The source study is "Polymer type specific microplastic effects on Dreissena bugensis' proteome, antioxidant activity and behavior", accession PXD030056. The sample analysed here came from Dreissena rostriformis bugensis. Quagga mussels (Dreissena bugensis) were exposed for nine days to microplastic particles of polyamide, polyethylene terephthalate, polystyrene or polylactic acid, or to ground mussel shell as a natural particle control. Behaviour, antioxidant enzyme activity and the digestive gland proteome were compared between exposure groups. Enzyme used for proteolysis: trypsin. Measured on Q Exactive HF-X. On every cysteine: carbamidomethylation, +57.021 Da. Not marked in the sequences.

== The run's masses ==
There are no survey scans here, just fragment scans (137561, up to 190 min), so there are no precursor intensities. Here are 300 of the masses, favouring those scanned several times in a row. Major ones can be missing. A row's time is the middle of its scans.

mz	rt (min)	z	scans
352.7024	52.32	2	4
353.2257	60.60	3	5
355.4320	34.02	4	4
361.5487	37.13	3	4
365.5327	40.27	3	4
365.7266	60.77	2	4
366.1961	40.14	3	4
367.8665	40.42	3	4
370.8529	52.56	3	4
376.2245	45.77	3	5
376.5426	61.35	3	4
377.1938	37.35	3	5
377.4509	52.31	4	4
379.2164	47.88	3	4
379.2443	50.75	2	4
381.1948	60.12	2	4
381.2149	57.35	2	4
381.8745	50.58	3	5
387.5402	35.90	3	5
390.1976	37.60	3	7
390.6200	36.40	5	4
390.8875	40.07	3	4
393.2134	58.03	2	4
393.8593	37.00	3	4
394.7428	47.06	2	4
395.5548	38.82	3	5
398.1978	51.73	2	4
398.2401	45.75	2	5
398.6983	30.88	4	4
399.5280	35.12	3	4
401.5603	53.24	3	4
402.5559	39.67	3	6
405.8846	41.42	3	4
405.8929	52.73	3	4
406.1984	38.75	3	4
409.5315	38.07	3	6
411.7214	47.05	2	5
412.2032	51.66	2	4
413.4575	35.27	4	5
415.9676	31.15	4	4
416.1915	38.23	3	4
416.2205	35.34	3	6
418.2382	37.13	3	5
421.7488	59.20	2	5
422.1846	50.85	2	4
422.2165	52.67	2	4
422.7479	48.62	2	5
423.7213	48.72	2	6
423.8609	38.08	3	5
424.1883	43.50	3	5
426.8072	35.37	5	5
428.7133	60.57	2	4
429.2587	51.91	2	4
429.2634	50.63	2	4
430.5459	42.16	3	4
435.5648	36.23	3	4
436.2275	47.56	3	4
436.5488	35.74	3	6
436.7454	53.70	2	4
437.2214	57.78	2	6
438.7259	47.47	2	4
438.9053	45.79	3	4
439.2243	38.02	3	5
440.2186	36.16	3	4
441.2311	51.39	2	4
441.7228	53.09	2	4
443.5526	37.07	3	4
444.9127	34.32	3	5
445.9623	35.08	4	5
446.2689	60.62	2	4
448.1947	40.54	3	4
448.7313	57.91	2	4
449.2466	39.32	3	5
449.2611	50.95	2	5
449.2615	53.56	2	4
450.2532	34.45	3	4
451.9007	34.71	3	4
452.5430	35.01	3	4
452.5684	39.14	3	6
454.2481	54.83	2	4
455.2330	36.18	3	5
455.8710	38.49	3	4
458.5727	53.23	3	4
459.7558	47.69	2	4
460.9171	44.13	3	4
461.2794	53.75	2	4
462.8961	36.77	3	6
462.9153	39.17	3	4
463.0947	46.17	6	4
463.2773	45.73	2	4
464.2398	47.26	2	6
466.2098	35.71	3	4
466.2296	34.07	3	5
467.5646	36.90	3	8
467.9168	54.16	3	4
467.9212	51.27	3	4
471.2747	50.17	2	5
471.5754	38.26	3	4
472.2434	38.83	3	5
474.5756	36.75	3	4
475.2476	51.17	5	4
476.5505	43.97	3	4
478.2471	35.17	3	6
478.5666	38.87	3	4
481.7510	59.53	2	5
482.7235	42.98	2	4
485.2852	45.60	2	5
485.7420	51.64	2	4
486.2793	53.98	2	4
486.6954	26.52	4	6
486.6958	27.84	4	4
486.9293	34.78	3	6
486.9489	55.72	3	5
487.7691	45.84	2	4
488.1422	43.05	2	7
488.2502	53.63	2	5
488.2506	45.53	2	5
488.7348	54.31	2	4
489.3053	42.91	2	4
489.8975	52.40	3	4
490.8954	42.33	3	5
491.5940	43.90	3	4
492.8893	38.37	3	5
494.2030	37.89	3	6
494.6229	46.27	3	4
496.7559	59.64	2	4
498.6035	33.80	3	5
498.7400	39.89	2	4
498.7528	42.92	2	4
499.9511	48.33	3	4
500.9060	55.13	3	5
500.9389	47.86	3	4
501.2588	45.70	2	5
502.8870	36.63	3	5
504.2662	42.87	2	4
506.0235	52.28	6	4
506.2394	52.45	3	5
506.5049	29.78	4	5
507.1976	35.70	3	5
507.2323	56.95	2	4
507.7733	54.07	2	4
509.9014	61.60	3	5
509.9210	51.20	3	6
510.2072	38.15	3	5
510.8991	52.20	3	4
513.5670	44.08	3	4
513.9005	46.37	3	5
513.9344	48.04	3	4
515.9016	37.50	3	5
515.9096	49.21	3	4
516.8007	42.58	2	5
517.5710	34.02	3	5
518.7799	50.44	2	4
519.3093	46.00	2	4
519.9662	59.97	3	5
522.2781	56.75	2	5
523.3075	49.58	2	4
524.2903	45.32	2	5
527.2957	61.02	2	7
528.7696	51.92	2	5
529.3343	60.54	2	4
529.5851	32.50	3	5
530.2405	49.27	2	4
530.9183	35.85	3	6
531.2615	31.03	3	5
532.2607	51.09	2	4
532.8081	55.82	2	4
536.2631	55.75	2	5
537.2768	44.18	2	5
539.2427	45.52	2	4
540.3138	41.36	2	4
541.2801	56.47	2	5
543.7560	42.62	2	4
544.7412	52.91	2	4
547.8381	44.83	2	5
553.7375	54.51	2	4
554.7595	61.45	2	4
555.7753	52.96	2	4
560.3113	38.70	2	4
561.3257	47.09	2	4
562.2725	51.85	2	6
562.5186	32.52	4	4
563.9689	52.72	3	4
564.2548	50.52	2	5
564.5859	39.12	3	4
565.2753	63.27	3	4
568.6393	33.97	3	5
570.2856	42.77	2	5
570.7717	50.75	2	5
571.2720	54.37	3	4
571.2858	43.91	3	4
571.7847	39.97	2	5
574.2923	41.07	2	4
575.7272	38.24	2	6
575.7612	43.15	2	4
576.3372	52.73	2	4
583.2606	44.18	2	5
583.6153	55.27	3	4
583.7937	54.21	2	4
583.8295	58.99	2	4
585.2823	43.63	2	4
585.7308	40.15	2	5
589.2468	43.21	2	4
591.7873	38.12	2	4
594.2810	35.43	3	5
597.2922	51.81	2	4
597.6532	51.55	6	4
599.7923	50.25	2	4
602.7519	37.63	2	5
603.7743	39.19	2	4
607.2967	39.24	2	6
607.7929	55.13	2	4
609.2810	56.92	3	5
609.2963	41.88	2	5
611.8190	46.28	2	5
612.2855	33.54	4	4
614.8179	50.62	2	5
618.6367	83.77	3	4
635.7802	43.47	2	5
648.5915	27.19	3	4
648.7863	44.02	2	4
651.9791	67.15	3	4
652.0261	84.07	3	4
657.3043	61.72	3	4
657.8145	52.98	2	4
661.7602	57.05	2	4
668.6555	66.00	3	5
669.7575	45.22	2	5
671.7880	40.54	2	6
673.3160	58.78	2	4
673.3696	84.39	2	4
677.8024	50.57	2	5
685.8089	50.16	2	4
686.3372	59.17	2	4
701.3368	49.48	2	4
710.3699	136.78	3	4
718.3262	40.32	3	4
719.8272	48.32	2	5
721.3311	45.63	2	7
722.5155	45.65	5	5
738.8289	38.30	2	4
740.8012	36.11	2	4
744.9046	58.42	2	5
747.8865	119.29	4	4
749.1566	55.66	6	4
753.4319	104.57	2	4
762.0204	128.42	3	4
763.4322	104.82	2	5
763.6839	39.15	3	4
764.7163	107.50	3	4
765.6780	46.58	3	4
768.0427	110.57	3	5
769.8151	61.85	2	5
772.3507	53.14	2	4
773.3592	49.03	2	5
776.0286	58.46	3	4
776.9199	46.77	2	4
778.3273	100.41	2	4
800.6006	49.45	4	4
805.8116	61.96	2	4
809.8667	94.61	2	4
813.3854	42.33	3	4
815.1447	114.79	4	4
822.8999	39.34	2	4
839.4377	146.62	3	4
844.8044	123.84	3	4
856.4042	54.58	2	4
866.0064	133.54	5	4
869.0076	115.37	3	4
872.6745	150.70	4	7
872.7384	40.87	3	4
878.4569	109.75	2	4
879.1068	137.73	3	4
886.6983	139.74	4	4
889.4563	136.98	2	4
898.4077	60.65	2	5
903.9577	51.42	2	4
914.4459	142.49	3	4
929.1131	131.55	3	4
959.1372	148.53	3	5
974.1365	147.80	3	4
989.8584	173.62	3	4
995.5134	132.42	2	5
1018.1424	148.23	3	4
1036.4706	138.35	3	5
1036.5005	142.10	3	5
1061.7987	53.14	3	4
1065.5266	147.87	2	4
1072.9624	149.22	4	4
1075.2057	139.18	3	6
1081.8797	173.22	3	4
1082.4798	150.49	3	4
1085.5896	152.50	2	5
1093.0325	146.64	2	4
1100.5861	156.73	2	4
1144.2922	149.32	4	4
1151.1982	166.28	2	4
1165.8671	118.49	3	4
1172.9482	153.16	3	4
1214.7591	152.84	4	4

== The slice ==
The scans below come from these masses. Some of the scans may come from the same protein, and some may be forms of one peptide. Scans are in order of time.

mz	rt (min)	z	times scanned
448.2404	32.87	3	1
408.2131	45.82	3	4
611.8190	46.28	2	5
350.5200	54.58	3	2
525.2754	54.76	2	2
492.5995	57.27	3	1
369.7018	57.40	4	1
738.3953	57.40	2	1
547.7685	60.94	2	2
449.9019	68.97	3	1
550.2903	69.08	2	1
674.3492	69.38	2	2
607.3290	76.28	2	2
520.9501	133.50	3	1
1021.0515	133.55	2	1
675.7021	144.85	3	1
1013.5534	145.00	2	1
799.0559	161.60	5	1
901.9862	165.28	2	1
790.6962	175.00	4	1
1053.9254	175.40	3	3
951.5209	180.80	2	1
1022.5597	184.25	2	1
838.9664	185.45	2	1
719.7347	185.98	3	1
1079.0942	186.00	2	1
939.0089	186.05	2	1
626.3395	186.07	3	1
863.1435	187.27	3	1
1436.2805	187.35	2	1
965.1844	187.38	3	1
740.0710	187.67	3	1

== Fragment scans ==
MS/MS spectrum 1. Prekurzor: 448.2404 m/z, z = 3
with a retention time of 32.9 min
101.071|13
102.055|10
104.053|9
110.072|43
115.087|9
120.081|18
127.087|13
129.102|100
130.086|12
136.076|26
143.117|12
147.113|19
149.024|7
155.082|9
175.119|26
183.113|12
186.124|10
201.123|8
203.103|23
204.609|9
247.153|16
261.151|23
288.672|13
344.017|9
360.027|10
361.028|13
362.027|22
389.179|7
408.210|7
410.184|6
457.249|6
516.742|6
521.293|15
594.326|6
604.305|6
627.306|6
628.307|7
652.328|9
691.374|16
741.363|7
What each peak is: 147.113 is y1 +K, 594.326 is y5, 691.374 is y6 +P, 408.210 is b3 +HRN, 204.609 is b3^2+, 521.293 is b4 +I, 261.151 is b4^2+, 652.328 is b5 +M, 129.102 is y1-18, 130.086 is y1-17, 104.053 is immonium M, 110.072 is immonium H, 120.081 is immonium F
Sequence: HRNIMPDGFKK
How sure: probable
From: 60S ribosomal protein L32 (DPMN_000925, A0A9D4MJ77, Dreissena polymorpha)

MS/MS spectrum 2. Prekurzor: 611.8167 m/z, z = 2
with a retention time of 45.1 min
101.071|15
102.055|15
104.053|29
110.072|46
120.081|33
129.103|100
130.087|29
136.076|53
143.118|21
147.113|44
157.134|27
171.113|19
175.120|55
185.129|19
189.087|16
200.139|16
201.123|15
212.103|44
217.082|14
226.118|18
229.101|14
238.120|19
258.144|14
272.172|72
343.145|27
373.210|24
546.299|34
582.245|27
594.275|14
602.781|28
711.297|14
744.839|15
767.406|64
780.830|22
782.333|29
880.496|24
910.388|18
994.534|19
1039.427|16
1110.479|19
What each peak is: 147.113 is y1 +K, 767.406 is y7, 880.496 is y8 +I, 994.534 is y9 +N, 546.299 is y10^2+ +P, 229.101 is b2 +MP, 343.145 is b3 +N, 129.103 is y1-18, 130.087 is y1-17, 104.053 is immonium M, 136.076 is immonium Y
Sequence: MPNIGYGTNKK
How sure: secure
From: 60S ribosomal protein L32 (DPMN_000925, A0A9D4MJ77, Dreissena polymorpha)

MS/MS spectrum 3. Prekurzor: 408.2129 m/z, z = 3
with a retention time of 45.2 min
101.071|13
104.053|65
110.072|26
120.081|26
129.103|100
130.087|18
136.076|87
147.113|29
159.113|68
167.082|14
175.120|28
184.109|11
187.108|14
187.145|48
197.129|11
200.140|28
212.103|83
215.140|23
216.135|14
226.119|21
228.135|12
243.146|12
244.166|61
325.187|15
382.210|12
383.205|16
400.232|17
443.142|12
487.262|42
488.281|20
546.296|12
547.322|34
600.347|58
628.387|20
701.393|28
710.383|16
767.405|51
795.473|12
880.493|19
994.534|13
The same neutral mass as scan 2, in a different charge state and at about the same time. Shared peaks include scan 2's y1, y7, y8, y9 and y10^2+.
What each peak is: 147.113 is y1 +K, 547.322 is y5, 710.383 is y6 +Y, 767.405 is y7 +G, 880.493 is y8 +I, 994.534 is y9 +N, 546.296 is y10^2+ +P, 129.103 is y1-18, 130.087 is y1-17, 325.187 is internal PNI, 382.210 is internal PNIG, 104.053 is immonium M, 136.076 is immonium Y
Sequence: MPNIGYGTNKK
How sure: secure
From: 60S ribosomal protein L32 (DPMN_000925, A0A9D4MJ77, Dreissena polymorpha)

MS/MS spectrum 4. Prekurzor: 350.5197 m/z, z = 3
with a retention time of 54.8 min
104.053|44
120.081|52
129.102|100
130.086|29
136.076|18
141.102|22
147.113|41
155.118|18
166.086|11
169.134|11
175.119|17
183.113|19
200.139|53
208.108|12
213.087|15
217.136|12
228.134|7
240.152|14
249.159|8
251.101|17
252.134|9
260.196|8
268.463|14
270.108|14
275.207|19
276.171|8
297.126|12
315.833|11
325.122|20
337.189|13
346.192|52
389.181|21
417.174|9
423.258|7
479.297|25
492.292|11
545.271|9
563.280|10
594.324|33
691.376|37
Relative to scan 1, the neutral mass is about 293.16 Da lighter. Recurring here: scan 1's y1, y5 and y6. Shifted by that mass: scan 1's b4 to 228.134 (b2 here).
What each peak is: 147.113 is y1 +K, 275.207 is y2 +K, 479.297 is y4 +GF, 240.152 is y4^2+, 594.324 is y5 +D, 691.376 is y6 +P, 346.192 is y6^2+, 228.134 is b2 +NI, 129.102 is y1-18, 130.086 is y1-17, 337.189 is y6-18^2+, 200.139 is a2, 213.087 is internal PD, 270.108 is internal PDG, 276.171 is internal FK, 417.174 is internal PDGF, 545.271 is internal PDGFK, 104.053 is immonium M, 120.081 is immonium F
Sequence: NIMPDGFKK
How sure: secure
From: 60S ribosomal protein L32 (DPMN_000925, A0A9D4MJ77, Dreissena polymorpha)

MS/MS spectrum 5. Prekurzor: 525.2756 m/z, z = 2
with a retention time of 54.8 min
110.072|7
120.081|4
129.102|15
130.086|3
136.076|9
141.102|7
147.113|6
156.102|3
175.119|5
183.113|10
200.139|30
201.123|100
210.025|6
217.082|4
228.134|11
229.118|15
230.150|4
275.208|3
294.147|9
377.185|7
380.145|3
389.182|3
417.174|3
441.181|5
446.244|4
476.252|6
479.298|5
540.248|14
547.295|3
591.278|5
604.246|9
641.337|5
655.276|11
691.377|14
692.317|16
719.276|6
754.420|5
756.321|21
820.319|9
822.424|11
Same neutral mass as scan 4, at another charge and at about the same time. The peaks in common include scan 4's b2, y1, y2, y4 and y6.
What each peak is: 147.113 is y1 +K, 275.208 is y2 +K, 479.298 is y4 +GF, 691.377 is y6 +PD, 822.424 is y7 +M, 228.134 is b2 +NI, 129.102 is y1-18, 130.086 is y1-17, 200.139 is a2, 417.174 is internal PDGF, 120.081 is immonium F
Sequence: NIMPDGFKK
How sure: secure
From: 60S ribosomal protein L32 (DPMN_000925, A0A9D4MJ77, Dreissena polymorpha)
Looks chimeric with: DLTDYM[Oxidation]M[Oxidation]K (2+), giving 229.118 is b2, 294.147 is y2, 441.181 is y3, 604.246 is y4, 719.276 is y5, 820.319 is y6

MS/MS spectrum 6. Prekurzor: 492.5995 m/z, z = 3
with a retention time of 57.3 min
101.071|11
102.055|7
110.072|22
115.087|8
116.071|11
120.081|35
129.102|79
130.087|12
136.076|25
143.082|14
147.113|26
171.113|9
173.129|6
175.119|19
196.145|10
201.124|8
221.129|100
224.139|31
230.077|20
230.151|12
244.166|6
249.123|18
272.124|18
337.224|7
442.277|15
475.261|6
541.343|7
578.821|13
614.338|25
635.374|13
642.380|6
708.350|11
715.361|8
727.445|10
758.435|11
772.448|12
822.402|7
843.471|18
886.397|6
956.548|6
What each peak is: 147.113 is y1 +K, 635.374 is y6, 843.471 is y8 +AH, 956.548 is y9 +I, 578.821 is y11^2+ +AE, 614.338 is y12^2+ +A, 249.123 is b2 +TF, 129.102 is y1-18, 130.087 is y1-17, 221.129 is a2, 115.087 is internal AA-28, 143.082 is internal AA, 272.124 is internal AAE, 102.055 is immonium E, 110.072 is immonium H, 120.081 is immonium F
Sequence: TFAAEIAHSVSSKK
How sure: probable
From: 60S ribosomal protein L32 (DPMN_000925, A0A9D4MJ77, Dreissena polymorpha)

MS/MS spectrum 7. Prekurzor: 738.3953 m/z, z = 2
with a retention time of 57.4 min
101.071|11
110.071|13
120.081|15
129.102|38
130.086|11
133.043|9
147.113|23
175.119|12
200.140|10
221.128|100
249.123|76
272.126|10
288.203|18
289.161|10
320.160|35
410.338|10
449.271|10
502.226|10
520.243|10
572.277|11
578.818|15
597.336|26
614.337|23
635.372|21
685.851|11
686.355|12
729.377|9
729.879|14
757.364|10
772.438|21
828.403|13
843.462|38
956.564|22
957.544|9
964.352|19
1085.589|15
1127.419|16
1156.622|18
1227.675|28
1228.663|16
The same neutral mass as scan 6, at another charge and at about the same time. Shared peaks include scan 6's b2, y1, y6, y8, y9, y11^2+ and y12^2+.
What each peak is: 147.113 is y1 +K, 449.271 is y4 +SSK, 635.372 is y6 +SV, 772.438 is y7 +H, 843.462 is y8 +A, 956.564 is y9 +I, 1085.589 is y10 +E, 1156.622 is y11 +A, 578.818 is y11^2+, 1227.675 is y12 +A, 614.337 is y12^2+, 249.123 is b2 +TF, 320.160 is b3 +A, 520.243 is b5 +AE, 129.102 is y1-18, 130.086 is y1-17, 502.226 is b5-18, 686.355 is b7-18, 221.128 is a2, 729.377 is parent-18^2+, 729.879 is parent-17^2+, 272.126 is internal AAE, 110.071 is immonium H, 120.081 is immonium F
Sequence: TFAAEIAHSVSSKK
How sure: secure
From: 60S ribosomal protein L32 (DPMN_000925, A0A9D4MJ77, Dreissena polymorpha)

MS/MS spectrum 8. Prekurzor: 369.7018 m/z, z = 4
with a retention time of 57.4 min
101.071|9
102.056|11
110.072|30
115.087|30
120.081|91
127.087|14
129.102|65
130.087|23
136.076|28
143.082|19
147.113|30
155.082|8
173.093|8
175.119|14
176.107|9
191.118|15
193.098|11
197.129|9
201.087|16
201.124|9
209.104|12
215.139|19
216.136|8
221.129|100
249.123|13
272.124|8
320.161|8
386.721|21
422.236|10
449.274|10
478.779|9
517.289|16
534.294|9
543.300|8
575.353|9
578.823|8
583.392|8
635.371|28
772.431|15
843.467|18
Same neutral mass as scan 6, in a different charge state and at about the same time. Shared peaks include scan 6's b2, y1, y6, y8 and y11^2+.
What each peak is: 147.113 is y1 +K, 449.274 is y4 +SSK, 635.371 is y6 +SV, 772.431 is y7 +H, 386.721 is y7^2+, 843.467 is y8 +A, 422.236 is y8^2+, 478.779 is y9^2+ +I, 543.300 is y10^2+ +E, 578.823 is y11^2+ +A, 249.123 is b2 +TF, 320.161 is b3 +A, 129.102 is y1-18, 130.087 is y1-17, 216.136 is y4-18^2+, 534.294 is y10-18^2+, 221.129 is a2, 115.087 is internal AA-28, 143.082 is internal AA, 173.093 is internal AE-28, 201.087 is internal AE, 209.104 is internal AH, 272.124 is internal AAE, 102.056 is immonium E, 110.072 is immonium H, 120.081 is immonium F
Sequence: TFAAEIAHSVSSKK
How sure: secure
From: 60S ribosomal protein L32 (DPMN_000925, A0A9D4MJ77, Dreissena polymorpha)

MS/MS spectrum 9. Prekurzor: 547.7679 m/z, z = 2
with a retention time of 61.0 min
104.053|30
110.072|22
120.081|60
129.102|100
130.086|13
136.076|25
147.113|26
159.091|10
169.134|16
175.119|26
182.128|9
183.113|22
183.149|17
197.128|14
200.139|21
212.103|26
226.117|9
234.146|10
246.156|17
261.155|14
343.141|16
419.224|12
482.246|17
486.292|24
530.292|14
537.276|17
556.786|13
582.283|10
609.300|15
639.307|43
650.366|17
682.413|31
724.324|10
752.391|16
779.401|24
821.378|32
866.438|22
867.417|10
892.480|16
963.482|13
Relative to scan 3, this peptide measures about 128.10 Da lighter. The peaks in common include scan 3's y1. Shifted by that mass: scan 3's y5 to 419.224 (y4 here), y6 to 582.283 (y5 here), y7 to 639.307 (y6 here), y8 to 752.391 (y7 here), y9 to 866.438 (y8 here).
What each peak is: 147.113 is y1 +K, 261.155 is y2 +N, 419.224 is y4 +GT, 582.283 is y5 +Y, 639.307 is y6 +G, 752.391 is y7 +I, 866.438 is y8 +N, 963.482 is y9 +P, 482.246 is y9^2+, 343.141 is b3 +MPN, 129.102 is y1-18, 130.086 is y1-17, 104.053 is immonium M, 136.076 is immonium Y
Sequence: MPNIGYGTNK
How sure: secure
From: 60S ribosomal protein L32 (DPMN_000925, A0A9D4MJ77, Dreissena polymorpha)

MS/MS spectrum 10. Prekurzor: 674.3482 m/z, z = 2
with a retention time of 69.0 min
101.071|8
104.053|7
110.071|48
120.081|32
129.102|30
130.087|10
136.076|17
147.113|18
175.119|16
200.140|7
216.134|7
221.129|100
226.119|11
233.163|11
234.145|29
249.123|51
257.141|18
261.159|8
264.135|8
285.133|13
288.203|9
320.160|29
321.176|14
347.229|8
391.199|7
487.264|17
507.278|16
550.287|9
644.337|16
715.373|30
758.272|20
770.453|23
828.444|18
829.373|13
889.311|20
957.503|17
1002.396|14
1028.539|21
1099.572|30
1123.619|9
Against scan 7, the neutral mass is about 128.09 Da lighter. Recurring here: that scan's b2, b3 and y1. Shifted by that mass: that scan's y4 to 321.176 (y3 here), y6 to 507.278 (y5 here), y7 to 644.337 (y6 here), y8 to 715.373 (y7 here), y10 to 957.503 (y9 here).
What each peak is: 147.113 is y1 +K, 234.145 is y2 +S, 321.176 is y3 +S, 507.278 is y5 +SV, 644.337 is y6 +H, 715.373 is y7 +A, 957.503 is y9 +EI, 1028.539 is y10 +A, 1099.572 is y11 +A, 550.287 is y11^2+, 249.123 is b2 +TF, 320.160 is b3 +A, 391.199 is b4 +A, 129.102 is y1-18, 130.087 is y1-17, 216.134 is y2-18, 221.129 is a2, 110.071 is immonium H, 120.081 is immonium F
Sequence: TFAAEIAHSVSSK
How sure: secure
From: 60S ribosomal protein L32 (DPMN_000925, A0A9D4MJ77, Dreissena polymorpha)
Looks chimeric with: HFDENDMLISK (2+), giving 285.133 is b2, 347.229 is y3, 758.272 is b6, 889.311 is b7, 1002.396 is b8

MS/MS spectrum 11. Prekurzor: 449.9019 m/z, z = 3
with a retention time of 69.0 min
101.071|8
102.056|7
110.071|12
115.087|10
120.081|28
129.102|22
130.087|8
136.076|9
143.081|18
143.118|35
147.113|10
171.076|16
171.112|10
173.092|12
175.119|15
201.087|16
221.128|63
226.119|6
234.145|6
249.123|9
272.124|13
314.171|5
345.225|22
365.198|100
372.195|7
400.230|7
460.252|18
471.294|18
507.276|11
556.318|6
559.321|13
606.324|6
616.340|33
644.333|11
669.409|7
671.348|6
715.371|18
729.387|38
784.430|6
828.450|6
Same neutral mass as scan 10, in a different charge state and at about the same time. Shared peaks include scan 10's b2, y1, y2, y5, y6 and y7.
What each peak is: 147.113 is y1 +K, 234.145 is y2 +S, 507.276 is y5 +SVS, 644.333 is y6 +H, 715.371 is y7 +A, 828.450 is y8 +I, 249.123 is b2 +TF, 129.102 is y1-18, 130.087 is y1-17, 221.128 is a2, 272.124 is internal AAE, 314.171 is internal AEI, 102.056 is immonium E, 110.071 is immonium H, 120.081 is immonium F
Sequence: TFAAEIAHSVSSK
How sure: secure
From: 60S ribosomal protein L32 (DPMN_000925, A0A9D4MJ77, Dreissena polymorpha)

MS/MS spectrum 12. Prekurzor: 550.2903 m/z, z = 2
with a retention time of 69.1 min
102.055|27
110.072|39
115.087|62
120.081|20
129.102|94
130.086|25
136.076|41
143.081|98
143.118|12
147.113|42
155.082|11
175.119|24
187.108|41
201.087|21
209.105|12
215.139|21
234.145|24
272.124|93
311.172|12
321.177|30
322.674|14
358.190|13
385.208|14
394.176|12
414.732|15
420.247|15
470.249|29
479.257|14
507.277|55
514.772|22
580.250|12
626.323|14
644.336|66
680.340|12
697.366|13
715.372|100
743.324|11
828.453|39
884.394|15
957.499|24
Relative to scan 10, the neutral mass is about 248.12 Da lighter. Recurring here: that scan's y1, y2, y3, y5, y6, y7 and y9. Moved by the same mass: scan 10's b4 to 143.081 (b2 here).
What each peak is: 147.113 is y1 +K, 234.145 is y2 +S, 321.177 is y3 +S, 420.247 is y4 +V, 507.277 is y5 +S, 644.336 is y6 +H, 322.674 is y6^2+, 715.372 is y7 +A, 358.190 is y7^2+, 828.453 is y8 +I, 414.732 is y8^2+, 957.499 is y9 +E, 479.257 is y9^2+, 514.772 is y10^2+ +A, 143.081 is b2 +AA, 272.124 is b3 +E, 385.208 is b4 +I, 680.340 is b7 +AHS, 129.102 is y1-18, 130.086 is y1-17, 626.323 is y6-18, 697.366 is y7-18, 470.249 is y9-18^2+, 115.087 is a2, 187.108 is internal SV, 201.087 is internal AE, 209.105 is internal AH, 102.055 is immonium E, 110.072 is immonium H
Sequence: AAEIAHSVSSK
How sure: secure
From: 60S ribosomal protein L32 (DPMN_000925, A0A9D4MJ77, Dreissena polymorpha)

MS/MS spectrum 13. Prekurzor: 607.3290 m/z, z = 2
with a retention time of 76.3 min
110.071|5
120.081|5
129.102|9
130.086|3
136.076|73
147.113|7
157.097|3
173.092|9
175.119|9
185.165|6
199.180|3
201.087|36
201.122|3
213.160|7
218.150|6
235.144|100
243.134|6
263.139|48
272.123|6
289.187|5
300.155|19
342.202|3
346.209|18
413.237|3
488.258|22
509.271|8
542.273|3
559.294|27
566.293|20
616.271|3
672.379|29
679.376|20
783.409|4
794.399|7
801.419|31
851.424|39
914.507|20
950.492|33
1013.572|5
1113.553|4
What each peak is: 175.119 is y1 +R, 488.258 is y5, 559.294 is y6 +A, 672.379 is y7 +L, 801.419 is y8 +E, 914.507 is y9 +L, 1013.572 is y10 +V, 201.087 is b2 +AE, 300.155 is b3 +V, 413.237 is b4 +L, 950.492 is b10-18, 173.092 is a2, 342.202 is internal EVL
Sequence: AEVLELAGNAAR
How sure: secure
From: Histone H2A (DPMN_003382, A0A9D4NJW2, Dreissena polymorpha)

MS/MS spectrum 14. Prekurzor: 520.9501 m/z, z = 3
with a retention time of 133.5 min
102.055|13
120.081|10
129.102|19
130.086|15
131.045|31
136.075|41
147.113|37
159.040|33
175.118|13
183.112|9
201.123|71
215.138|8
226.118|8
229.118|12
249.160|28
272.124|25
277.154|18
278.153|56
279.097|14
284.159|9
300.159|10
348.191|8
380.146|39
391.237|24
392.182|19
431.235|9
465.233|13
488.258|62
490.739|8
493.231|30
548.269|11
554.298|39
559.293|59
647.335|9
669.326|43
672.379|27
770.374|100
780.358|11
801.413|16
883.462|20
Against scan 13, this peptide measures about 347.19 Da heavier. The peaks in common include scan 13's y1, y5, y6, y7 and y8. Shifted by that mass: that scan's b2 to 548.269 (b5 here), b3 to 647.335 (b6 here).
What each peak is: 175.118 is y1 +R, 431.235 is y4 +NAA, 488.258 is y5 +G, 559.293 is y6 +A, 672.379 is y7 +L, 801.413 is y8 +E, 277.154 is b2 +YL, 348.191 is b3 +A, 548.269 is b5 +AE, 647.335 is b6 +V, 249.160 is a2, 272.124 is internal AAE, 102.055 is immonium E, 136.075 is immonium Y
Sequence: YLAAEVLELAGNAAR
How sure: secure
From: Histone H2A (DPMN_003382, A0A9D4NJW2, Dreissena polymorpha)

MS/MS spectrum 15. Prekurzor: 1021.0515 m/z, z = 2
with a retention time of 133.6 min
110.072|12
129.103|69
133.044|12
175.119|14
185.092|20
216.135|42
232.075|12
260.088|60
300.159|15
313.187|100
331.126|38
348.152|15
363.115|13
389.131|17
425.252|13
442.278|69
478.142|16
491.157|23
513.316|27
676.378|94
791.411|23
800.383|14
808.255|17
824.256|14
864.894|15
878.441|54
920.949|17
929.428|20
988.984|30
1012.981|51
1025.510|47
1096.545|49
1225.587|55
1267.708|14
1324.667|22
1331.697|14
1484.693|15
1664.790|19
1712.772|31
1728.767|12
What each peak is: 175.119 is y1 +R, 1331.697 is y11, 1267.708 is y11-64, 110.072 is immonium H
Sequence: FLVHNVAELEVLLM[Oxidation]QNR
How sure: uncertain
From: 60S ribosomal protein L32 (DPMN_000925, A0A9D4MJ77, Dreissena polymorpha), if the peptide is right
Looks chimeric with: SGDACMADLVPSKPM[Oxidation]CVEAFSDYAPLGR (3+), giving 260.088 is b3, 331.126 is b4, 442.278 is y4, 491.157 is b5, 513.316 is y5, 676.378 is y6, 808.255 is b8, 878.441 is y8, 1025.510 is y9, 1096.545 is y10, 1225.587 is y11, 1484.693 is y13, 1728.767 is y15

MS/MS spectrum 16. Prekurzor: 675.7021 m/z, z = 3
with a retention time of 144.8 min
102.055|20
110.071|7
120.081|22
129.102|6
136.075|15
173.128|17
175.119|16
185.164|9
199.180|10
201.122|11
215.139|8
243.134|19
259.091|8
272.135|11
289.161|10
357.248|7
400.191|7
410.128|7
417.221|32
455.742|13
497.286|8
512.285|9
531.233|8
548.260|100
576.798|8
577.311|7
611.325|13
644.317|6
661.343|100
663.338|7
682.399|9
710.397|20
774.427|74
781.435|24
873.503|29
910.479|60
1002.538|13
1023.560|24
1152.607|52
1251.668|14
What each peak is: 175.119 is y1 +R, 289.161 is y2 +N, 417.221 is y3 +Q, 548.260 is y4 +M, 661.343 is y5 +L, 774.427 is y6 +L, 873.503 is y7 +V, 1002.538 is y8 +E, 497.286 is b4, 611.325 is b5 +N, 710.397 is b6 +V, 781.435 is b7 +A, 910.479 is b8 +E, 455.742 is b8^2+, 1023.560 is b9 +L, 512.285 is b9^2+, 1152.607 is b10 +E, 1251.668 is b11 +V, 272.135 is y2-17, 400.191 is y3-17, 531.233 is y4-17, 644.317 is y5-17, 682.399 is a6, 215.139 is internal EL-28, 243.134 is internal EL, 102.055 is immonium E, 110.071 is immonium H, 120.081 is immonium F
Sequence: FLVHNVAELEVLLMQNR
How sure: secure
From: 60S ribosomal protein L32 (DPMN_000925, A0A9D4MJ77, Dreissena polymorpha)

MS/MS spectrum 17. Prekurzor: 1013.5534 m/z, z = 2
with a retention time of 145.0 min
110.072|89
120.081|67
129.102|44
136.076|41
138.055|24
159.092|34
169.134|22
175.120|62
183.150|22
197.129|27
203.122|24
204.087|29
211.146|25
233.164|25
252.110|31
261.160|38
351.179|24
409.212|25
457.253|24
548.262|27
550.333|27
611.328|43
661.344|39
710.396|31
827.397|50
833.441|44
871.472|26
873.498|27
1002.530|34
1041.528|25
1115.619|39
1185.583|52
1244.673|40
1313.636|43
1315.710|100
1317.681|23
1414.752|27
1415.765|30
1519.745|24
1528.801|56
What each peak is: 175.120 is y1 +R, 548.262 is y4 +MQN, 661.344 is y5 +L, 873.498 is y7 +VL, 1002.530 is y8 +E, 1115.619 is y9 +L, 1244.673 is y10 +E, 1315.710 is y11 +A, 1414.752 is y12 +V, 1528.801 is y13 +N, 833.441 is y14^2+ +H, 261.160 is b2 +FL, 611.328 is b5 +VHN, 710.396 is b6 +V, 233.164 is a2, 252.110 is internal HN, 351.179 is internal VHN, 110.072 is immonium H, 120.081 is immonium F, 1415.765 is y12 iso1
Sequence: FLVHNVAELEVLLMQNR picked at isotope +1
How sure: secure
From: 60S ribosomal protein L32 (DPMN_000925, A0A9D4MJ77, Dreissena polymorpha)

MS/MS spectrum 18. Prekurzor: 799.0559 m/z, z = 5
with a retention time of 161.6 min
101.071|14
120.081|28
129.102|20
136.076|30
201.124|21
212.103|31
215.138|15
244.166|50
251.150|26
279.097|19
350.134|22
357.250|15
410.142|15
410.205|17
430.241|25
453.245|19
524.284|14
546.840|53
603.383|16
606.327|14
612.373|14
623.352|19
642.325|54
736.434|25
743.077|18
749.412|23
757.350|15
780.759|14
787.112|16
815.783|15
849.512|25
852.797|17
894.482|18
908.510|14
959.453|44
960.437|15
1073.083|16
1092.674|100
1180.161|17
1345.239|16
What each peak is: 244.166 is y2 +PK, 357.250 is y3 +L, 1092.674 is y10, 546.840 is y10^2+, 603.383 is y11^2+ +L, 251.150 is b2 +HL, 894.482 is b15^2+, 815.783 is b22^3+, 129.102 is y1-18, 453.245 is internal PNIQ, 524.284 is internal PNIQA, 623.352 is internal PNIQAV, 101.071 is immonium Q
Sequence: HLQLAIRNDEELNKLLSGVTISQGGVLPNIQAVLLPK
How sure: uncertain
From: a variant or close relative of Histone H2A (DPMN_003382, A0A9D4NJW2, Dreissena polymorpha), if the peptide is right

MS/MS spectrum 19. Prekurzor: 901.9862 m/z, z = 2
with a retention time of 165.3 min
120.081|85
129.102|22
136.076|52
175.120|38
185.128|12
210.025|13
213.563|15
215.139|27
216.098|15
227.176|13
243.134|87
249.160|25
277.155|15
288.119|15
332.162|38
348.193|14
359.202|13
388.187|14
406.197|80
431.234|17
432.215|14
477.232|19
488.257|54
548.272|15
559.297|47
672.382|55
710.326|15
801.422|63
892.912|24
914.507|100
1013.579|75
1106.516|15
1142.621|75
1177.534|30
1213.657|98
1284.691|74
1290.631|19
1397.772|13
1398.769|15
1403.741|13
Against scan 14, this peptide measures about 242.13 Da heavier. Recurring here: that scan's y1, y4, y5, y6, y7 and y8.
What each peak is: 175.120 is y1 +R, 431.234 is y4 +NAA, 488.257 is y5 +G, 559.297 is y6 +A, 672.382 is y7 +L, 801.422 is y8 +E, 914.507 is y9 +L, 1013.579 is y10 +V, 1142.621 is y11 +E, 1213.657 is y12 +A, 1284.691 is y13 +A, 1397.772 is y14 +L, 243.134 is b2 +LE, 406.197 is b3 +Y, 388.187 is b3-18, 215.139 is a2, 185.128 is internal LA, 249.160 is internal YL-28, 277.155 is internal YL, 348.193 is internal YLA, 477.232 is internal EYLA, 136.076 is immonium Y, 1398.769 is y14 iso1
Sequence: LEYLAAEVLELAGNAAR
How sure: secure
From: Histone H2A (DPMN_003382, A0A9D4NJW2, Dreissena polymorpha)

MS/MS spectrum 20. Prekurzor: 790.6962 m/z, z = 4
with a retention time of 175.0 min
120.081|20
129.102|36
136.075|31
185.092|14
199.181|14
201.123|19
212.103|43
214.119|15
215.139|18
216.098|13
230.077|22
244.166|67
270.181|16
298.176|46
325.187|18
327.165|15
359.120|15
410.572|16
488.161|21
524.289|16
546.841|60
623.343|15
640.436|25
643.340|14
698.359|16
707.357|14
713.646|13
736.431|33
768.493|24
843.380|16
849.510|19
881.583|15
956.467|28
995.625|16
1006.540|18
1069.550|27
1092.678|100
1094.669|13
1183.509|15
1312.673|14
What each peak is: 244.166 is y2 +PK, 640.436 is y6, 768.493 is y7 +Q, 881.583 is y8 +I, 995.625 is y9 +N, 1092.678 is y10 +P, 546.841 is y10^2+, 230.077 is b2 +ND, 359.120 is b3 +E, 488.161 is b4 +E, 843.380 is b7 +LNK, 956.467 is b8 +L, 1069.550 is b9 +L, 1312.673 is b12 +SGV, 707.357 is b13^2+ +T, 129.102 is y1-18, 698.359 is b13-18^2+, 201.123 is internal LS, 212.103 is internal PN, 214.119 is internal GGV, 215.139 is internal TI, 216.098 is internal SQ, 270.181 is internal GVL, 325.187 is internal LPN
Sequence: NDEELNKLLSGVTISQGGVLPNIQAVLLPK
How sure: probable
From: a variant or close relative of Histone H2A (DPMN_003382, A0A9D4NJW2, Dreissena polymorpha)

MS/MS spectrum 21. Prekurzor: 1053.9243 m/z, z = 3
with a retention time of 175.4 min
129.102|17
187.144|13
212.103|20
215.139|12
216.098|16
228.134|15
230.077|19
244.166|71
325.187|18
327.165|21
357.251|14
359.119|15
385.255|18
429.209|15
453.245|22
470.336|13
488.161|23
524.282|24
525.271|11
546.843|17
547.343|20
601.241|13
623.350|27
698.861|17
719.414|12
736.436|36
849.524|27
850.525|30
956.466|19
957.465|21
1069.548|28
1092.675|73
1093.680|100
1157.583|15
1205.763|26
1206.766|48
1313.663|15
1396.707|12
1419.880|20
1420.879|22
Same neutral mass as scan 20, at another charge and at about the same time. Shared peaks include that scan's b2, b3, b4, b8, b9, y2, y10 and y10^2+.
What each peak is: 244.166 is y2 +PK, 357.251 is y3 +L, 470.336 is y4 +L, 1092.675 is y10, 546.843 is y10^2+, 1205.763 is y11 +L, 230.077 is b2 +ND, 359.119 is b3 +E, 488.161 is b4 +E, 601.241 is b5 +L, 956.466 is b8 +NKL, 1069.548 is b9 +L, 129.102 is y1-18, 1396.707 is b13-17, 325.187 is internal LPN, 453.245 is internal PNIQ, 524.282 is internal PNIQA, 623.350 is internal PNIQAV, 547.343 is y10^2+ iso1, 957.465 is b8 iso1
Sequence: NDEELNKLLSGVTISQGGVLPNIQAVLLPK
How sure: probable
From: a variant or close relative of Histone H2A (DPMN_003382, A0A9D4NJW2, Dreissena polymorpha)

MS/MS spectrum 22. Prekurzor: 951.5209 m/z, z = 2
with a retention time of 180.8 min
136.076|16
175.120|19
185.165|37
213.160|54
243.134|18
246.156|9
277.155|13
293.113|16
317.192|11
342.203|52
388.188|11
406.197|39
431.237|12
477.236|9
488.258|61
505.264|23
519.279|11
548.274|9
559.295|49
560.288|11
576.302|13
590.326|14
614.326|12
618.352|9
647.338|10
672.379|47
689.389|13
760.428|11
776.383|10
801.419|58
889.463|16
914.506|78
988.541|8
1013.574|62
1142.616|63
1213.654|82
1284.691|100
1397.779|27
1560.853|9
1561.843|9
Relative to scan 19, this peptide measures about 99.07 Da heavier. Recurring here: that scan's y7, y8, y9, y10, y11, y12, y13 and y14. Moved by the same mass: scan 19's b2 to 342.203 (b3 here), b3 to 505.264 (b4 here).
What each peak is: 175.120 is y1 +R, 246.156 is y2 +A, 317.192 is y3 +A, 431.237 is y4 +N, 488.258 is y5 +G, 559.295 is y6 +A, 672.379 is y7 +L, 801.419 is y8 +E, 914.506 is y9 +L, 1013.574 is y10 +V, 1142.616 is y11 +E, 1213.654 is y12 +A, 1284.691 is y13 +A, 1397.779 is y14 +L, 213.160 is b2 +VL, 342.203 is b3 +E, 505.264 is b4 +Y, 618.352 is b5 +L, 689.389 is b6 +A, 760.428 is b7 +A, 889.463 is b8 +E, 988.541 is b9 +V, 185.165 is a2, 243.134 is internal LE, 277.155 is internal YL, 293.113 is internal EY, 388.188 is internal LEY-18, 406.197 is internal LEY, 477.236 is internal EYLA, 519.279 is internal LEYL, 136.076 is immonium Y
Sequence: VLEYLAAEVLELAGNAAR
How sure: secure
From: Histone H2A (DPMN_003382, A0A9D4NJW2, Dreissena polymorpha)

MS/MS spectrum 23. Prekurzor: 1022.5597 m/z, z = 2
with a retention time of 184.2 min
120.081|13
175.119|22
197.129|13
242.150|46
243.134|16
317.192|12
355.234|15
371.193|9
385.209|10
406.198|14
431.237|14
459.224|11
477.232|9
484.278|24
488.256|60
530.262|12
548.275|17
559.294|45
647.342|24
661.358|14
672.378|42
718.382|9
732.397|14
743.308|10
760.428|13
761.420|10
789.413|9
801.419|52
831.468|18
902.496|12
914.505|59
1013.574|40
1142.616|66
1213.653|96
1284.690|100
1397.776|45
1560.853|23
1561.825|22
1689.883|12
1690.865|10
Relative to scan 22, this peptide measures about 142.08 Da heavier. The peaks in common include that scan's y7, y8, y9, y10, y11, y12, y13 and y14. Moved by the same mass: scan 22's b2 to 355.234 (b4 here), b3 to 484.278 (b5 here), b4 to 647.342 (b6 here), b5 to 760.428 (b7 here), b6 to 831.468 (b8 here).
What each peak is: 175.119 is y1 +R, 317.192 is y3 +AA, 431.237 is y4 +N, 488.256 is y5 +G, 559.294 is y6 +A, 672.378 is y7 +L, 801.419 is y8 +E, 914.505 is y9 +L, 1013.574 is y10 +V, 1142.616 is y11 +E, 1213.653 is y12 +A, 1284.690 is y13 +A, 1397.776 is y14 +L, 1560.853 is y15 +Y, 1689.883 is y16 +E, 242.150 is b3 +AAV, 355.234 is b4 +L, 484.278 is b5 +E, 647.342 is b6 +Y, 760.428 is b7 +L, 831.468 is b8 +A, 902.496 is b9 +A, 243.134 is internal LE, 371.193 is internal AAEV, 385.209 is internal LAAE, 406.198 is internal LEY, 477.232 is internal EYLA
Sequence: AAVLEYLAAEVLELAGNAAR
How sure: secure
From: Histone H2A (DPMN_003382, A0A9D4NJW2, Dreissena polymorpha)

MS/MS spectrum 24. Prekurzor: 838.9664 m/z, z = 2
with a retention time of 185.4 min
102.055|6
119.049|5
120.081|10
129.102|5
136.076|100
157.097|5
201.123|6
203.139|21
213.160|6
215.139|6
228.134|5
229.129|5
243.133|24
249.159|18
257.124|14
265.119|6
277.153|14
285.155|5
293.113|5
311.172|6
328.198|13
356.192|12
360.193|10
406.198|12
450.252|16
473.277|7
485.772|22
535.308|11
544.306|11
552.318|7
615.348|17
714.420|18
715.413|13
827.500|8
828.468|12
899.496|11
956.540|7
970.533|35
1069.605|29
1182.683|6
What each peak is: 203.139 is y2 +LA, 157.097 is b2 +VG, 228.134 is b3 +A, 285.155 is b4 +G, 356.192 is b5 +A, 552.318 is b7 +PV, 828.468 is b9 +YL, 899.496 is b10 +A, 970.533 is b11 +A, 1069.605 is b12 +V, 1182.683 is b13 +L, 129.102 is a2, 328.198 is a5, 213.160 is internal VL, 215.139 is internal LE-28, 243.133 is internal LE, 249.159 is internal YL-28, 257.124 is internal GAGA, 265.119 is internal EY-28, 277.153 is internal YL, 293.113 is internal EY, 360.193 is internal PVY, 406.198 is internal LEY, 473.277 is internal PVYL, 615.348 is internal PVYLAA, 102.055 is immonium E, 136.076 is immonium Y
Sequence: VGAGAPVYLAAVLEYLA
How sure: secure
From: Histone H2A (DPMN_003382, A0A9D4NJW2, Dreissena polymorpha)

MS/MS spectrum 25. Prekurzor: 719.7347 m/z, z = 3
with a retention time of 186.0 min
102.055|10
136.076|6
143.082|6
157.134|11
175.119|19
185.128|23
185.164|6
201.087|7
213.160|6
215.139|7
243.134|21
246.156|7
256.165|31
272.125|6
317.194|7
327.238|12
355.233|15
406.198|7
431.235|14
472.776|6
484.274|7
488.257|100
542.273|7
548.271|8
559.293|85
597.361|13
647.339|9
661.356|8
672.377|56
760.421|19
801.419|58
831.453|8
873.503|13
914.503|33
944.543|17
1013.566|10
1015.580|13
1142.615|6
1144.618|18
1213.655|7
Compared with scan 23, this peptide measures about 113.08 Da heavier. Shared peaks include scan 23's y5, y6, y7, y8, y9, y10, y11 and y12. Shifted by that mass: that scan's b3 to 355.233 (b4 here), b5 to 597.361 (b6 here), b6 to 760.421 (b7 here), b7 to 873.503 (b8 here), b8 to 944.543 (b9 here).
What each peak is: 175.119 is y1 +R, 246.156 is y2 +A, 317.194 is y3 +A, 431.235 is y4 +N, 488.257 is y5 +G, 559.293 is y6 +A, 672.377 is y7 +L, 801.419 is y8 +E, 914.503 is y9 +L, 1013.566 is y10 +V, 1142.615 is y11 +E, 1213.655 is y12 +A, 185.128 is b2 +LA, 256.165 is b3 +A, 355.233 is b4 +V, 597.361 is b6 +LE, 760.421 is b7 +Y, 873.503 is b8 +L, 944.543 is b9 +A, 1015.580 is b10 +A, 1144.618 is b11 +E, 157.134 is a2, 327.238 is a4, 143.082 is internal AA, 185.164 is internal VL-28, 201.087 is internal AE, 213.160 is internal VL, 215.139 is internal LE-28, 243.134 is internal LE, 272.125 is internal AAE, 406.198 is internal LEY, 102.055 is immonium E, 136.076 is immonium Y
Sequence: LAAVLEYLAAEVLELAGNAAR
How sure: secure
From: Histone H2A (DPMN_003382, A0A9D4NJW2, Dreissena polymorpha)

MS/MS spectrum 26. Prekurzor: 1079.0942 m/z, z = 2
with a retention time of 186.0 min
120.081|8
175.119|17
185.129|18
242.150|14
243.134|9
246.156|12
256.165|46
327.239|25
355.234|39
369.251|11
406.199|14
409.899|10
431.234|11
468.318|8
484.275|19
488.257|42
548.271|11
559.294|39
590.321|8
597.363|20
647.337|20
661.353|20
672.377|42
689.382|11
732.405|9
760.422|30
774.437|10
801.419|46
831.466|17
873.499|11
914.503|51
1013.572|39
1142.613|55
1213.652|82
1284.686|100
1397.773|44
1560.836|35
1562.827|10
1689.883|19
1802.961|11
The same neutral mass as scan 25, in a different charge state and at about the same time. The peaks in common include scan 25's y5, y6, y7, y8, y9, y10, y11 and y12.
What each peak is: 175.119 is y1 +R, 246.156 is y2 +A, 431.234 is y4 +NA, 488.257 is y5 +G, 559.294 is y6 +A, 672.377 is y7 +L, 801.419 is y8 +E, 914.503 is y9 +L, 1013.572 is y10 +V, 1142.613 is y11 +E, 1213.652 is y12 +A, 1284.686 is y13 +A, 1397.773 is y14 +L, 1560.836 is y15 +Y, 1689.883 is y16 +E, 1802.961 is y17 +L, 185.129 is b2 +LA, 256.165 is b3 +A, 355.234 is b4 +V, 468.318 is b5 +L, 597.363 is b6 +E, 760.422 is b7 +Y, 873.499 is b8 +L, 327.239 is a4, 242.150 is internal AAV, 243.134 is internal LE, 406.199 is internal LEY
Sequence: LAAVLEYLAAEVLELAGNAAR
How sure: secure
From: Histone H2A (DPMN_003382, A0A9D4NJW2, Dreissena polymorpha)

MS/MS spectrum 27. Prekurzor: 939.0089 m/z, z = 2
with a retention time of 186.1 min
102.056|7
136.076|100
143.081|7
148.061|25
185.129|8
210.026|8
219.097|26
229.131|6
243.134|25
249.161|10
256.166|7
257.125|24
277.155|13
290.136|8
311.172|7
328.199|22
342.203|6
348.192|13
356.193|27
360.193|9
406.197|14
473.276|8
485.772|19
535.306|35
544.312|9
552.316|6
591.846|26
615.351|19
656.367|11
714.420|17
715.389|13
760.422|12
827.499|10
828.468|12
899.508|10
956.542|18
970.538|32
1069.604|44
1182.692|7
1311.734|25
Compared with scan 24, the neutral mass is about 200.09 Da heavier. Recurring here: that scan's b5, b7, b9, b10, b11, b12 and b13.
What each peak is: 148.061 is y1 +E, 219.097 is y2 +A, 290.136 is y3 +A, 356.193 is b5, 552.316 is b7 +PV, 715.389 is b8 +Y, 828.468 is b9 +L, 899.508 is b10 +A, 970.538 is b11 +A, 1069.604 is b12 +V, 1182.692 is b13 +L, 1311.734 is b14 +E, 328.199 is a5, 143.081 is internal AA, 185.129 is internal LA, 243.134 is internal LE, 249.161 is internal YL-28, 256.166 is internal LAA, 257.125 is internal GAGA, 277.155 is internal YL, 342.203 is internal VLE, 348.192 is internal YLA, 360.193 is internal PVY, 406.197 is internal LEY, 473.276 is internal PVYL, 544.312 is internal PVYLA, 615.351 is internal PVYLAA, 102.056 is immonium E, 136.076 is immonium Y
Sequence: VGAGAPVYLAAVLEYLAAE
How sure: secure
From: Histone H2A (DPMN_003382, A0A9D4NJW2, Dreissena polymorpha)

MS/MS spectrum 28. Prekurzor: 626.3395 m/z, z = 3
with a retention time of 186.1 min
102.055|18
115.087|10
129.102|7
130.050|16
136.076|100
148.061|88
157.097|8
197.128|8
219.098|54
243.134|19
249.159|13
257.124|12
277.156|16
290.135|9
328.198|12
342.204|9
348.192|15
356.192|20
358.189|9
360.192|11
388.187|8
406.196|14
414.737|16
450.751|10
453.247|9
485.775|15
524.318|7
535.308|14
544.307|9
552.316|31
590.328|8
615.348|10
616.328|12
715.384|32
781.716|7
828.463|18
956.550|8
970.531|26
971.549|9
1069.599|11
The same neutral mass as scan 27, in a different charge state and at about the same time. Shared peaks include scan 27's b7, b8, b9, b11, b12, y1, y2 and y3.
What each peak is: 148.061 is y1 +E, 219.098 is y2 +A, 290.135 is y3 +A, 157.097 is b2 +VG, 356.192 is b5 +AGA, 453.247 is b6 +P, 552.316 is b7 +V, 715.384 is b8 +Y, 828.463 is b9 +L, 970.531 is b11 +AA, 1069.599 is b12 +V, 130.050 is y1-18, 129.102 is a2, 328.198 is a5, 524.318 is a7, 197.128 is internal PV, 243.134 is internal LE, 249.159 is internal YL-28, 257.124 is internal GAGA, 277.156 is internal YL, 342.204 is internal VLE, 348.192 is internal YLA, 360.192 is internal PVY, 388.187 is internal LEY-18, 406.196 is internal LEY, 615.348 is internal PVYLAA, 102.055 is immonium E, 136.076 is immonium Y
Sequence: VGAGAPVYLAAVLEYLAAE
How sure: secure
From: Histone H2A (DPMN_003382, A0A9D4NJW2, Dreissena polymorpha)

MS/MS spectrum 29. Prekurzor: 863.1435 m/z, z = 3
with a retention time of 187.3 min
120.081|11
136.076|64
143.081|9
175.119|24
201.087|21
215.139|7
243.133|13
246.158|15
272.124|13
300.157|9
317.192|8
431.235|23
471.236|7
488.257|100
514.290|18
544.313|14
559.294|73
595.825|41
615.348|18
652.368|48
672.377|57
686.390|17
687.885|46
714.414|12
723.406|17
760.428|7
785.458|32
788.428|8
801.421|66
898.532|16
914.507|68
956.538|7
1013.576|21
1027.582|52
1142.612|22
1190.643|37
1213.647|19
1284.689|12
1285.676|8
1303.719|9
Against scan 25, the neutral mass is about 430.23 Da heavier. Recurring here: scan 25's y5, y6, y7, y8, y9, y10, y11 and y12. Moved by the same mass: that scan's b2 to 615.348 (b6 here), b3 to 686.390 (b7 here), b4 to 785.458 (b8 here), b6 to 1027.582 (b10 here), b7 to 1190.643 (b11 here).
What each peak is: 175.119 is y1 +R, 246.158 is y2 +A, 317.192 is y3 +A, 488.257 is y5 +GN, 559.294 is y6 +A, 672.377 is y7 +L, 801.421 is y8 +E, 914.507 is y9 +L, 1013.576 is y10 +V, 1142.612 is y11 +E, 1213.647 is y12 +A, 1284.689 is y13 +A, 431.235 is b4, 544.313 is b5 +L, 615.348 is b6 +A, 686.390 is b7 +A, 785.458 is b8 +V, 898.532 is b9 +L, 1027.582 is b10 +E, 1190.643 is b11 +Y, 1303.719 is b12 +L, 471.236 is y5-17, 143.081 is internal AA, 201.087 is internal AE, 215.139 is internal LE-28, 243.133 is internal LE, 272.124 is internal AAE, 300.157 is internal AEV, 136.076 is immonium Y
Sequence: APVYLAAVLEYLAAEVLELAGNAAR
How sure: secure
From: Histone H2A (DPMN_003382, A0A9D4NJW2, Dreissena polymorpha)

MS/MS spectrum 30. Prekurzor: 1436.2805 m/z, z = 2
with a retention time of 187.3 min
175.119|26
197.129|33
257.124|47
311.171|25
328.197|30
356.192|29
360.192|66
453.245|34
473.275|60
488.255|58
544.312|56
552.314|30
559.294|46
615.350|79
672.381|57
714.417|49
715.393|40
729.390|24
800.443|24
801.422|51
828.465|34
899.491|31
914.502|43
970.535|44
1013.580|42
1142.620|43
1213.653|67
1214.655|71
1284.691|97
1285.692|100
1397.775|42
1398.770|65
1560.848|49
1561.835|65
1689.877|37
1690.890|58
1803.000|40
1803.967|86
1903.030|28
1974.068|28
Compared with scan 29, the neutral mass is about 284.14 Da heavier. Recurring here: scan 29's y6, y7, y8, y9, y10, y11, y12 and y13. Shifted by that mass: scan 29's b5 to 828.465 (b9 here), b6 to 899.491 (b10 here), b7 to 970.535 (b11 here).
What each peak is: 175.119 is y1 +R, 488.255 is y5, 559.294 is y6 +A, 672.381 is y7 +L, 801.422 is y8 +E, 914.502 is y9 +L, 1013.580 is y10 +V, 1142.620 is y11 +E, 1213.653 is y12 +A, 1284.691 is y13 +A, 1397.775 is y14 +L, 1560.848 is y15 +Y, 1689.877 is y16 +E, 356.192 is b5, 453.245 is b6 +P, 552.314 is b7 +V, 828.465 is b9 +YL, 899.491 is b10 +A, 970.535 is b11 +A, 1285.692 is y25-17^2+, 328.197 is a5, 197.129 is internal PV, 257.124 is internal NAA, 360.192 is internal PVY, 473.275 is internal PVYL, 544.312 is internal PVYLA, 615.350 is internal PVYLAA, 1214.655 is y12 iso1, 1398.770 is y14 iso1, 1690.890 is y16 iso1
Sequence: VGAGAPVYLAAVLEYLAAEVLELAGNAAR
How sure: secure
From: Histone H2A (DPMN_003382, A0A9D4NJW2, Dreissena polymorpha)

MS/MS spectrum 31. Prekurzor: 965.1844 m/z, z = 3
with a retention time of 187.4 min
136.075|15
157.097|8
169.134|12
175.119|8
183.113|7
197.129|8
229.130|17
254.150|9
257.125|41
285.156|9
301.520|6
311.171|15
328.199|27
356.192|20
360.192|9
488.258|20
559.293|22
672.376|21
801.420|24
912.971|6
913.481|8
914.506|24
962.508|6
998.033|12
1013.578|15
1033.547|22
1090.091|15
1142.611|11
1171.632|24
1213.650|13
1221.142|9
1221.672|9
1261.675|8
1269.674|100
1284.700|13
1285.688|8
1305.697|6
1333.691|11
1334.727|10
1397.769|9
Compared with scan 30, the neutral mass is about 21.98 Da heavier. The peaks in common include scan 30's y7, y8, y9, y10, y11, y12, y13 and y14.
What each peak is: 175.119 is y1 +R, 488.258 is y5, 559.293 is y6 +A, 672.376 is y7 +L, 801.420 is y8 +E, 914.506 is y9 +L, 1013.578 is y10 +V, 1142.611 is y11 +E, 1213.650 is y12 +A, 1284.700 is y13 +A, 1397.769 is y14 +L, 912.971 is y17^2+ +LE[Cation:Na]Y, 962.508 is y18^2+ +V, 998.033 is y19^2+ +A, 1033.547 is y20^2+ +A, 1090.091 is y21^2+ +L, 1171.632 is y22^2+ +Y, 1221.142 is y23^2+ +V, 1269.674 is y24^2+ +P, 157.097 is b2 +VG, 285.156 is b4 +AG, 356.192 is b5 +A, 1333.691 is b14, 229.130 is y2-17, 328.199 is a5, 169.134 is internal PV-28, 197.129 is internal PV, 257.125 is internal NAA, 360.192 is internal PVY, 136.075 is immonium Y, 913.481 is y17^2+ iso1
Sequence: VGAGAPVYLAAVLEYLAAEVLELAGNAAR + a sodium ion in place of a proton (+21.982 Da) (site open)
How sure: probable
From: Histone H2A (DPMN_003382, A0A9D4NJW2, Dreissena polymorpha)

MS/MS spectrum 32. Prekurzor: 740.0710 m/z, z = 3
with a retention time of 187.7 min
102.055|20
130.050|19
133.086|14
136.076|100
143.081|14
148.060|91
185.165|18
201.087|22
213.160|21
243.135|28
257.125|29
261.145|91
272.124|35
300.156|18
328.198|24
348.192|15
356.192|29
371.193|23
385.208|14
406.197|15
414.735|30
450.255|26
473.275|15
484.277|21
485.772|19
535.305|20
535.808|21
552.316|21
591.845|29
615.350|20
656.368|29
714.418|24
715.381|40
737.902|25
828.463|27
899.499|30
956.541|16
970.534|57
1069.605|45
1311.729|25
Relative to scan 27, the neutral mass is about 341.19 Da heavier. The peaks in common include that scan's b7, b8, b9, b10, b11, b12, b14 and y1.
What each peak is: 148.060 is y1 +E, 261.145 is y2 +L, 356.192 is b5, 552.316 is b7 +PV, 715.381 is b8 +Y, 828.463 is b9 +L, 899.499 is b10 +A, 970.534 is b11 +A, 1069.605 is b12 +V, 1311.729 is b14 +LE, 130.050 is y1-18, 243.135 is y2-18, 328.198 is a5, 143.081 is internal AA, 185.165 is internal VL-28, 201.087 is internal AE, 213.160 is internal VL, 257.125 is internal GAGA, 272.124 is internal AAE, 300.156 is internal AEV, 348.192 is internal YLA, 371.193 is internal AAEV, 385.208 is internal LAAE, 406.197 is internal LEY, 473.275 is internal PVYL, 615.350 is internal PVYLAA, 102.055 is immonium E, 136.076 is immonium Y
Sequence: VGAGAPVYLAAVLEYLAAEVLE
How sure: probable
From: Histone H2A (DPMN_003382, A0A9D4NJW2, Dreissena polymorpha)

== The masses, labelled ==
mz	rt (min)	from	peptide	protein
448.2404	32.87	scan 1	HRNIMPDGFKK	60S ribosomal protein L32 (A0A9D4MJ77)
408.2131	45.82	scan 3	MPNIGYGTNKK	60S ribosomal protein L32 (A0A9D4MJ77)
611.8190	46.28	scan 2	MPNIGYGTNKK	60S ribosomal protein L32 (A0A9D4MJ77)
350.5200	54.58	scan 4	NIMPDGFKK	60S ribosomal protein L32 (A0A9D4MJ77)
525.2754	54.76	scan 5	NIMPDGFKK	60S ribosomal protein L32 (A0A9D4MJ77)
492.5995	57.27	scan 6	TFAAEIAHSVSSKK	60S ribosomal protein L32 (A0A9D4MJ77)
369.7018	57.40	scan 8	TFAAEIAHSVSSKK	60S ribosomal protein L32 (A0A9D4MJ77)
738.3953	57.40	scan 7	TFAAEIAHSVSSKK	60S ribosomal protein L32 (A0A9D4MJ77)
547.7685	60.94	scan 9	MPNIGYGTNK	60S ribosomal protein L32 (A0A9D4MJ77)
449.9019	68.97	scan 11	TFAAEIAHSVSSK	60S ribosomal protein L32 (A0A9D4MJ77)
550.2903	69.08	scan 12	AAEIAHSVSSK	60S ribosomal protein L32 (A0A9D4MJ77)
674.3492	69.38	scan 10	TFAAEIAHSVSSK	60S ribosomal protein L32 (A0A9D4MJ77)
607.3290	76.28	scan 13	AEVLELAGNAAR	Histone H2A (A0A9D4NJW2)
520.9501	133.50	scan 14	YLAAEVLELAGNAAR	Histone H2A (A0A9D4NJW2)
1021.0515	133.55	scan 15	FLVHNVAELEVLLM[Oxidation]QNR (uncertain)	60S ribosomal protein L32 (A0A9D4MJ77), if the peptide is right
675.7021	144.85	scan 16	FLVHNVAELEVLLMQNR	60S ribosomal protein L32 (A0A9D4MJ77)
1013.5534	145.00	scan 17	FLVHNVAELEVLLMQNR picked at isotope +1	60S ribosomal protein L32 (A0A9D4MJ77)
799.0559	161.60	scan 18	HLQLAIRNDEELNKLLSGVTISQGGVLPNIQAVLLPK (uncertain)	a variant or close relative of Histone H2A (A0A9D4NJW2), if the peptide is right
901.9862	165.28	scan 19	LEYLAAEVLELAGNAAR	Histone H2A (A0A9D4NJW2)
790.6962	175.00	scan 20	NDEELNKLLSGVTISQGGVLPNIQAVLLPK	a variant or close relative of Histone H2A (A0A9D4NJW2)
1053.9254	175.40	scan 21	NDEELNKLLSGVTISQGGVLPNIQAVLLPK	a variant or close relative of Histone H2A (A0A9D4NJW2)
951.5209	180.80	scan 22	VLEYLAAEVLELAGNAAR	Histone H2A (A0A9D4NJW2)
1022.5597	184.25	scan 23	AAVLEYLAAEVLELAGNAAR	Histone H2A (A0A9D4NJW2)
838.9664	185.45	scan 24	VGAGAPVYLAAVLEYLA	Histone H2A (A0A9D4NJW2)
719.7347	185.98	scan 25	LAAVLEYLAAEVLELAGNAAR	Histone H2A (A0A9D4NJW2)
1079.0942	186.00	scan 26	LAAVLEYLAAEVLELAGNAAR	Histone H2A (A0A9D4NJW2)
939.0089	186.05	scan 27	VGAGAPVYLAAVLEYLAAE	Histone H2A (A0A9D4NJW2)
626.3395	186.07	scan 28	VGAGAPVYLAAVLEYLAAE	Histone H2A (A0A9D4NJW2)
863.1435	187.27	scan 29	APVYLAAVLEYLAAEVLELAGNAAR	Histone H2A (A0A9D4NJW2)
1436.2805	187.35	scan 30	VGAGAPVYLAAVLEYLAAEVLELAGNAAR	Histone H2A (A0A9D4NJW2)
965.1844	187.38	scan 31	VGAGAPVYLAAVLEYLAAEVLELAGNAAR with a sodium ion in place of a proton (+21.982 Da); the site is not settled	Histone H2A (A0A9D4NJW2)
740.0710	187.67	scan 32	VGAGAPVYLAAVLEYLAAEVLE	Histone H2A (A0A9D4NJW2)

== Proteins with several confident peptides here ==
- Scans 1, 2, 3, 4, 5, 6, 7, 8, 9, 10, 11, 12, 16 and 17: 8 peptides of 60S ribosomal protein L32 (DPMN_000925, A0A9D4MJ77, Dreissena polymorpha). These scans cover residues 55-107 of its 135 residues. Scan 15 may belong here too.
- Scans 13, 14, 19, 20, 21, 22, 23, 24, 25, 26, 27, 28, 29, 30, 31 and 32: 12 peptides of Histone H2A (DPMN_003382, A0A9D4NJW2, Dreissena polymorpha) or of its close relatives. Scan 18 may belong here too.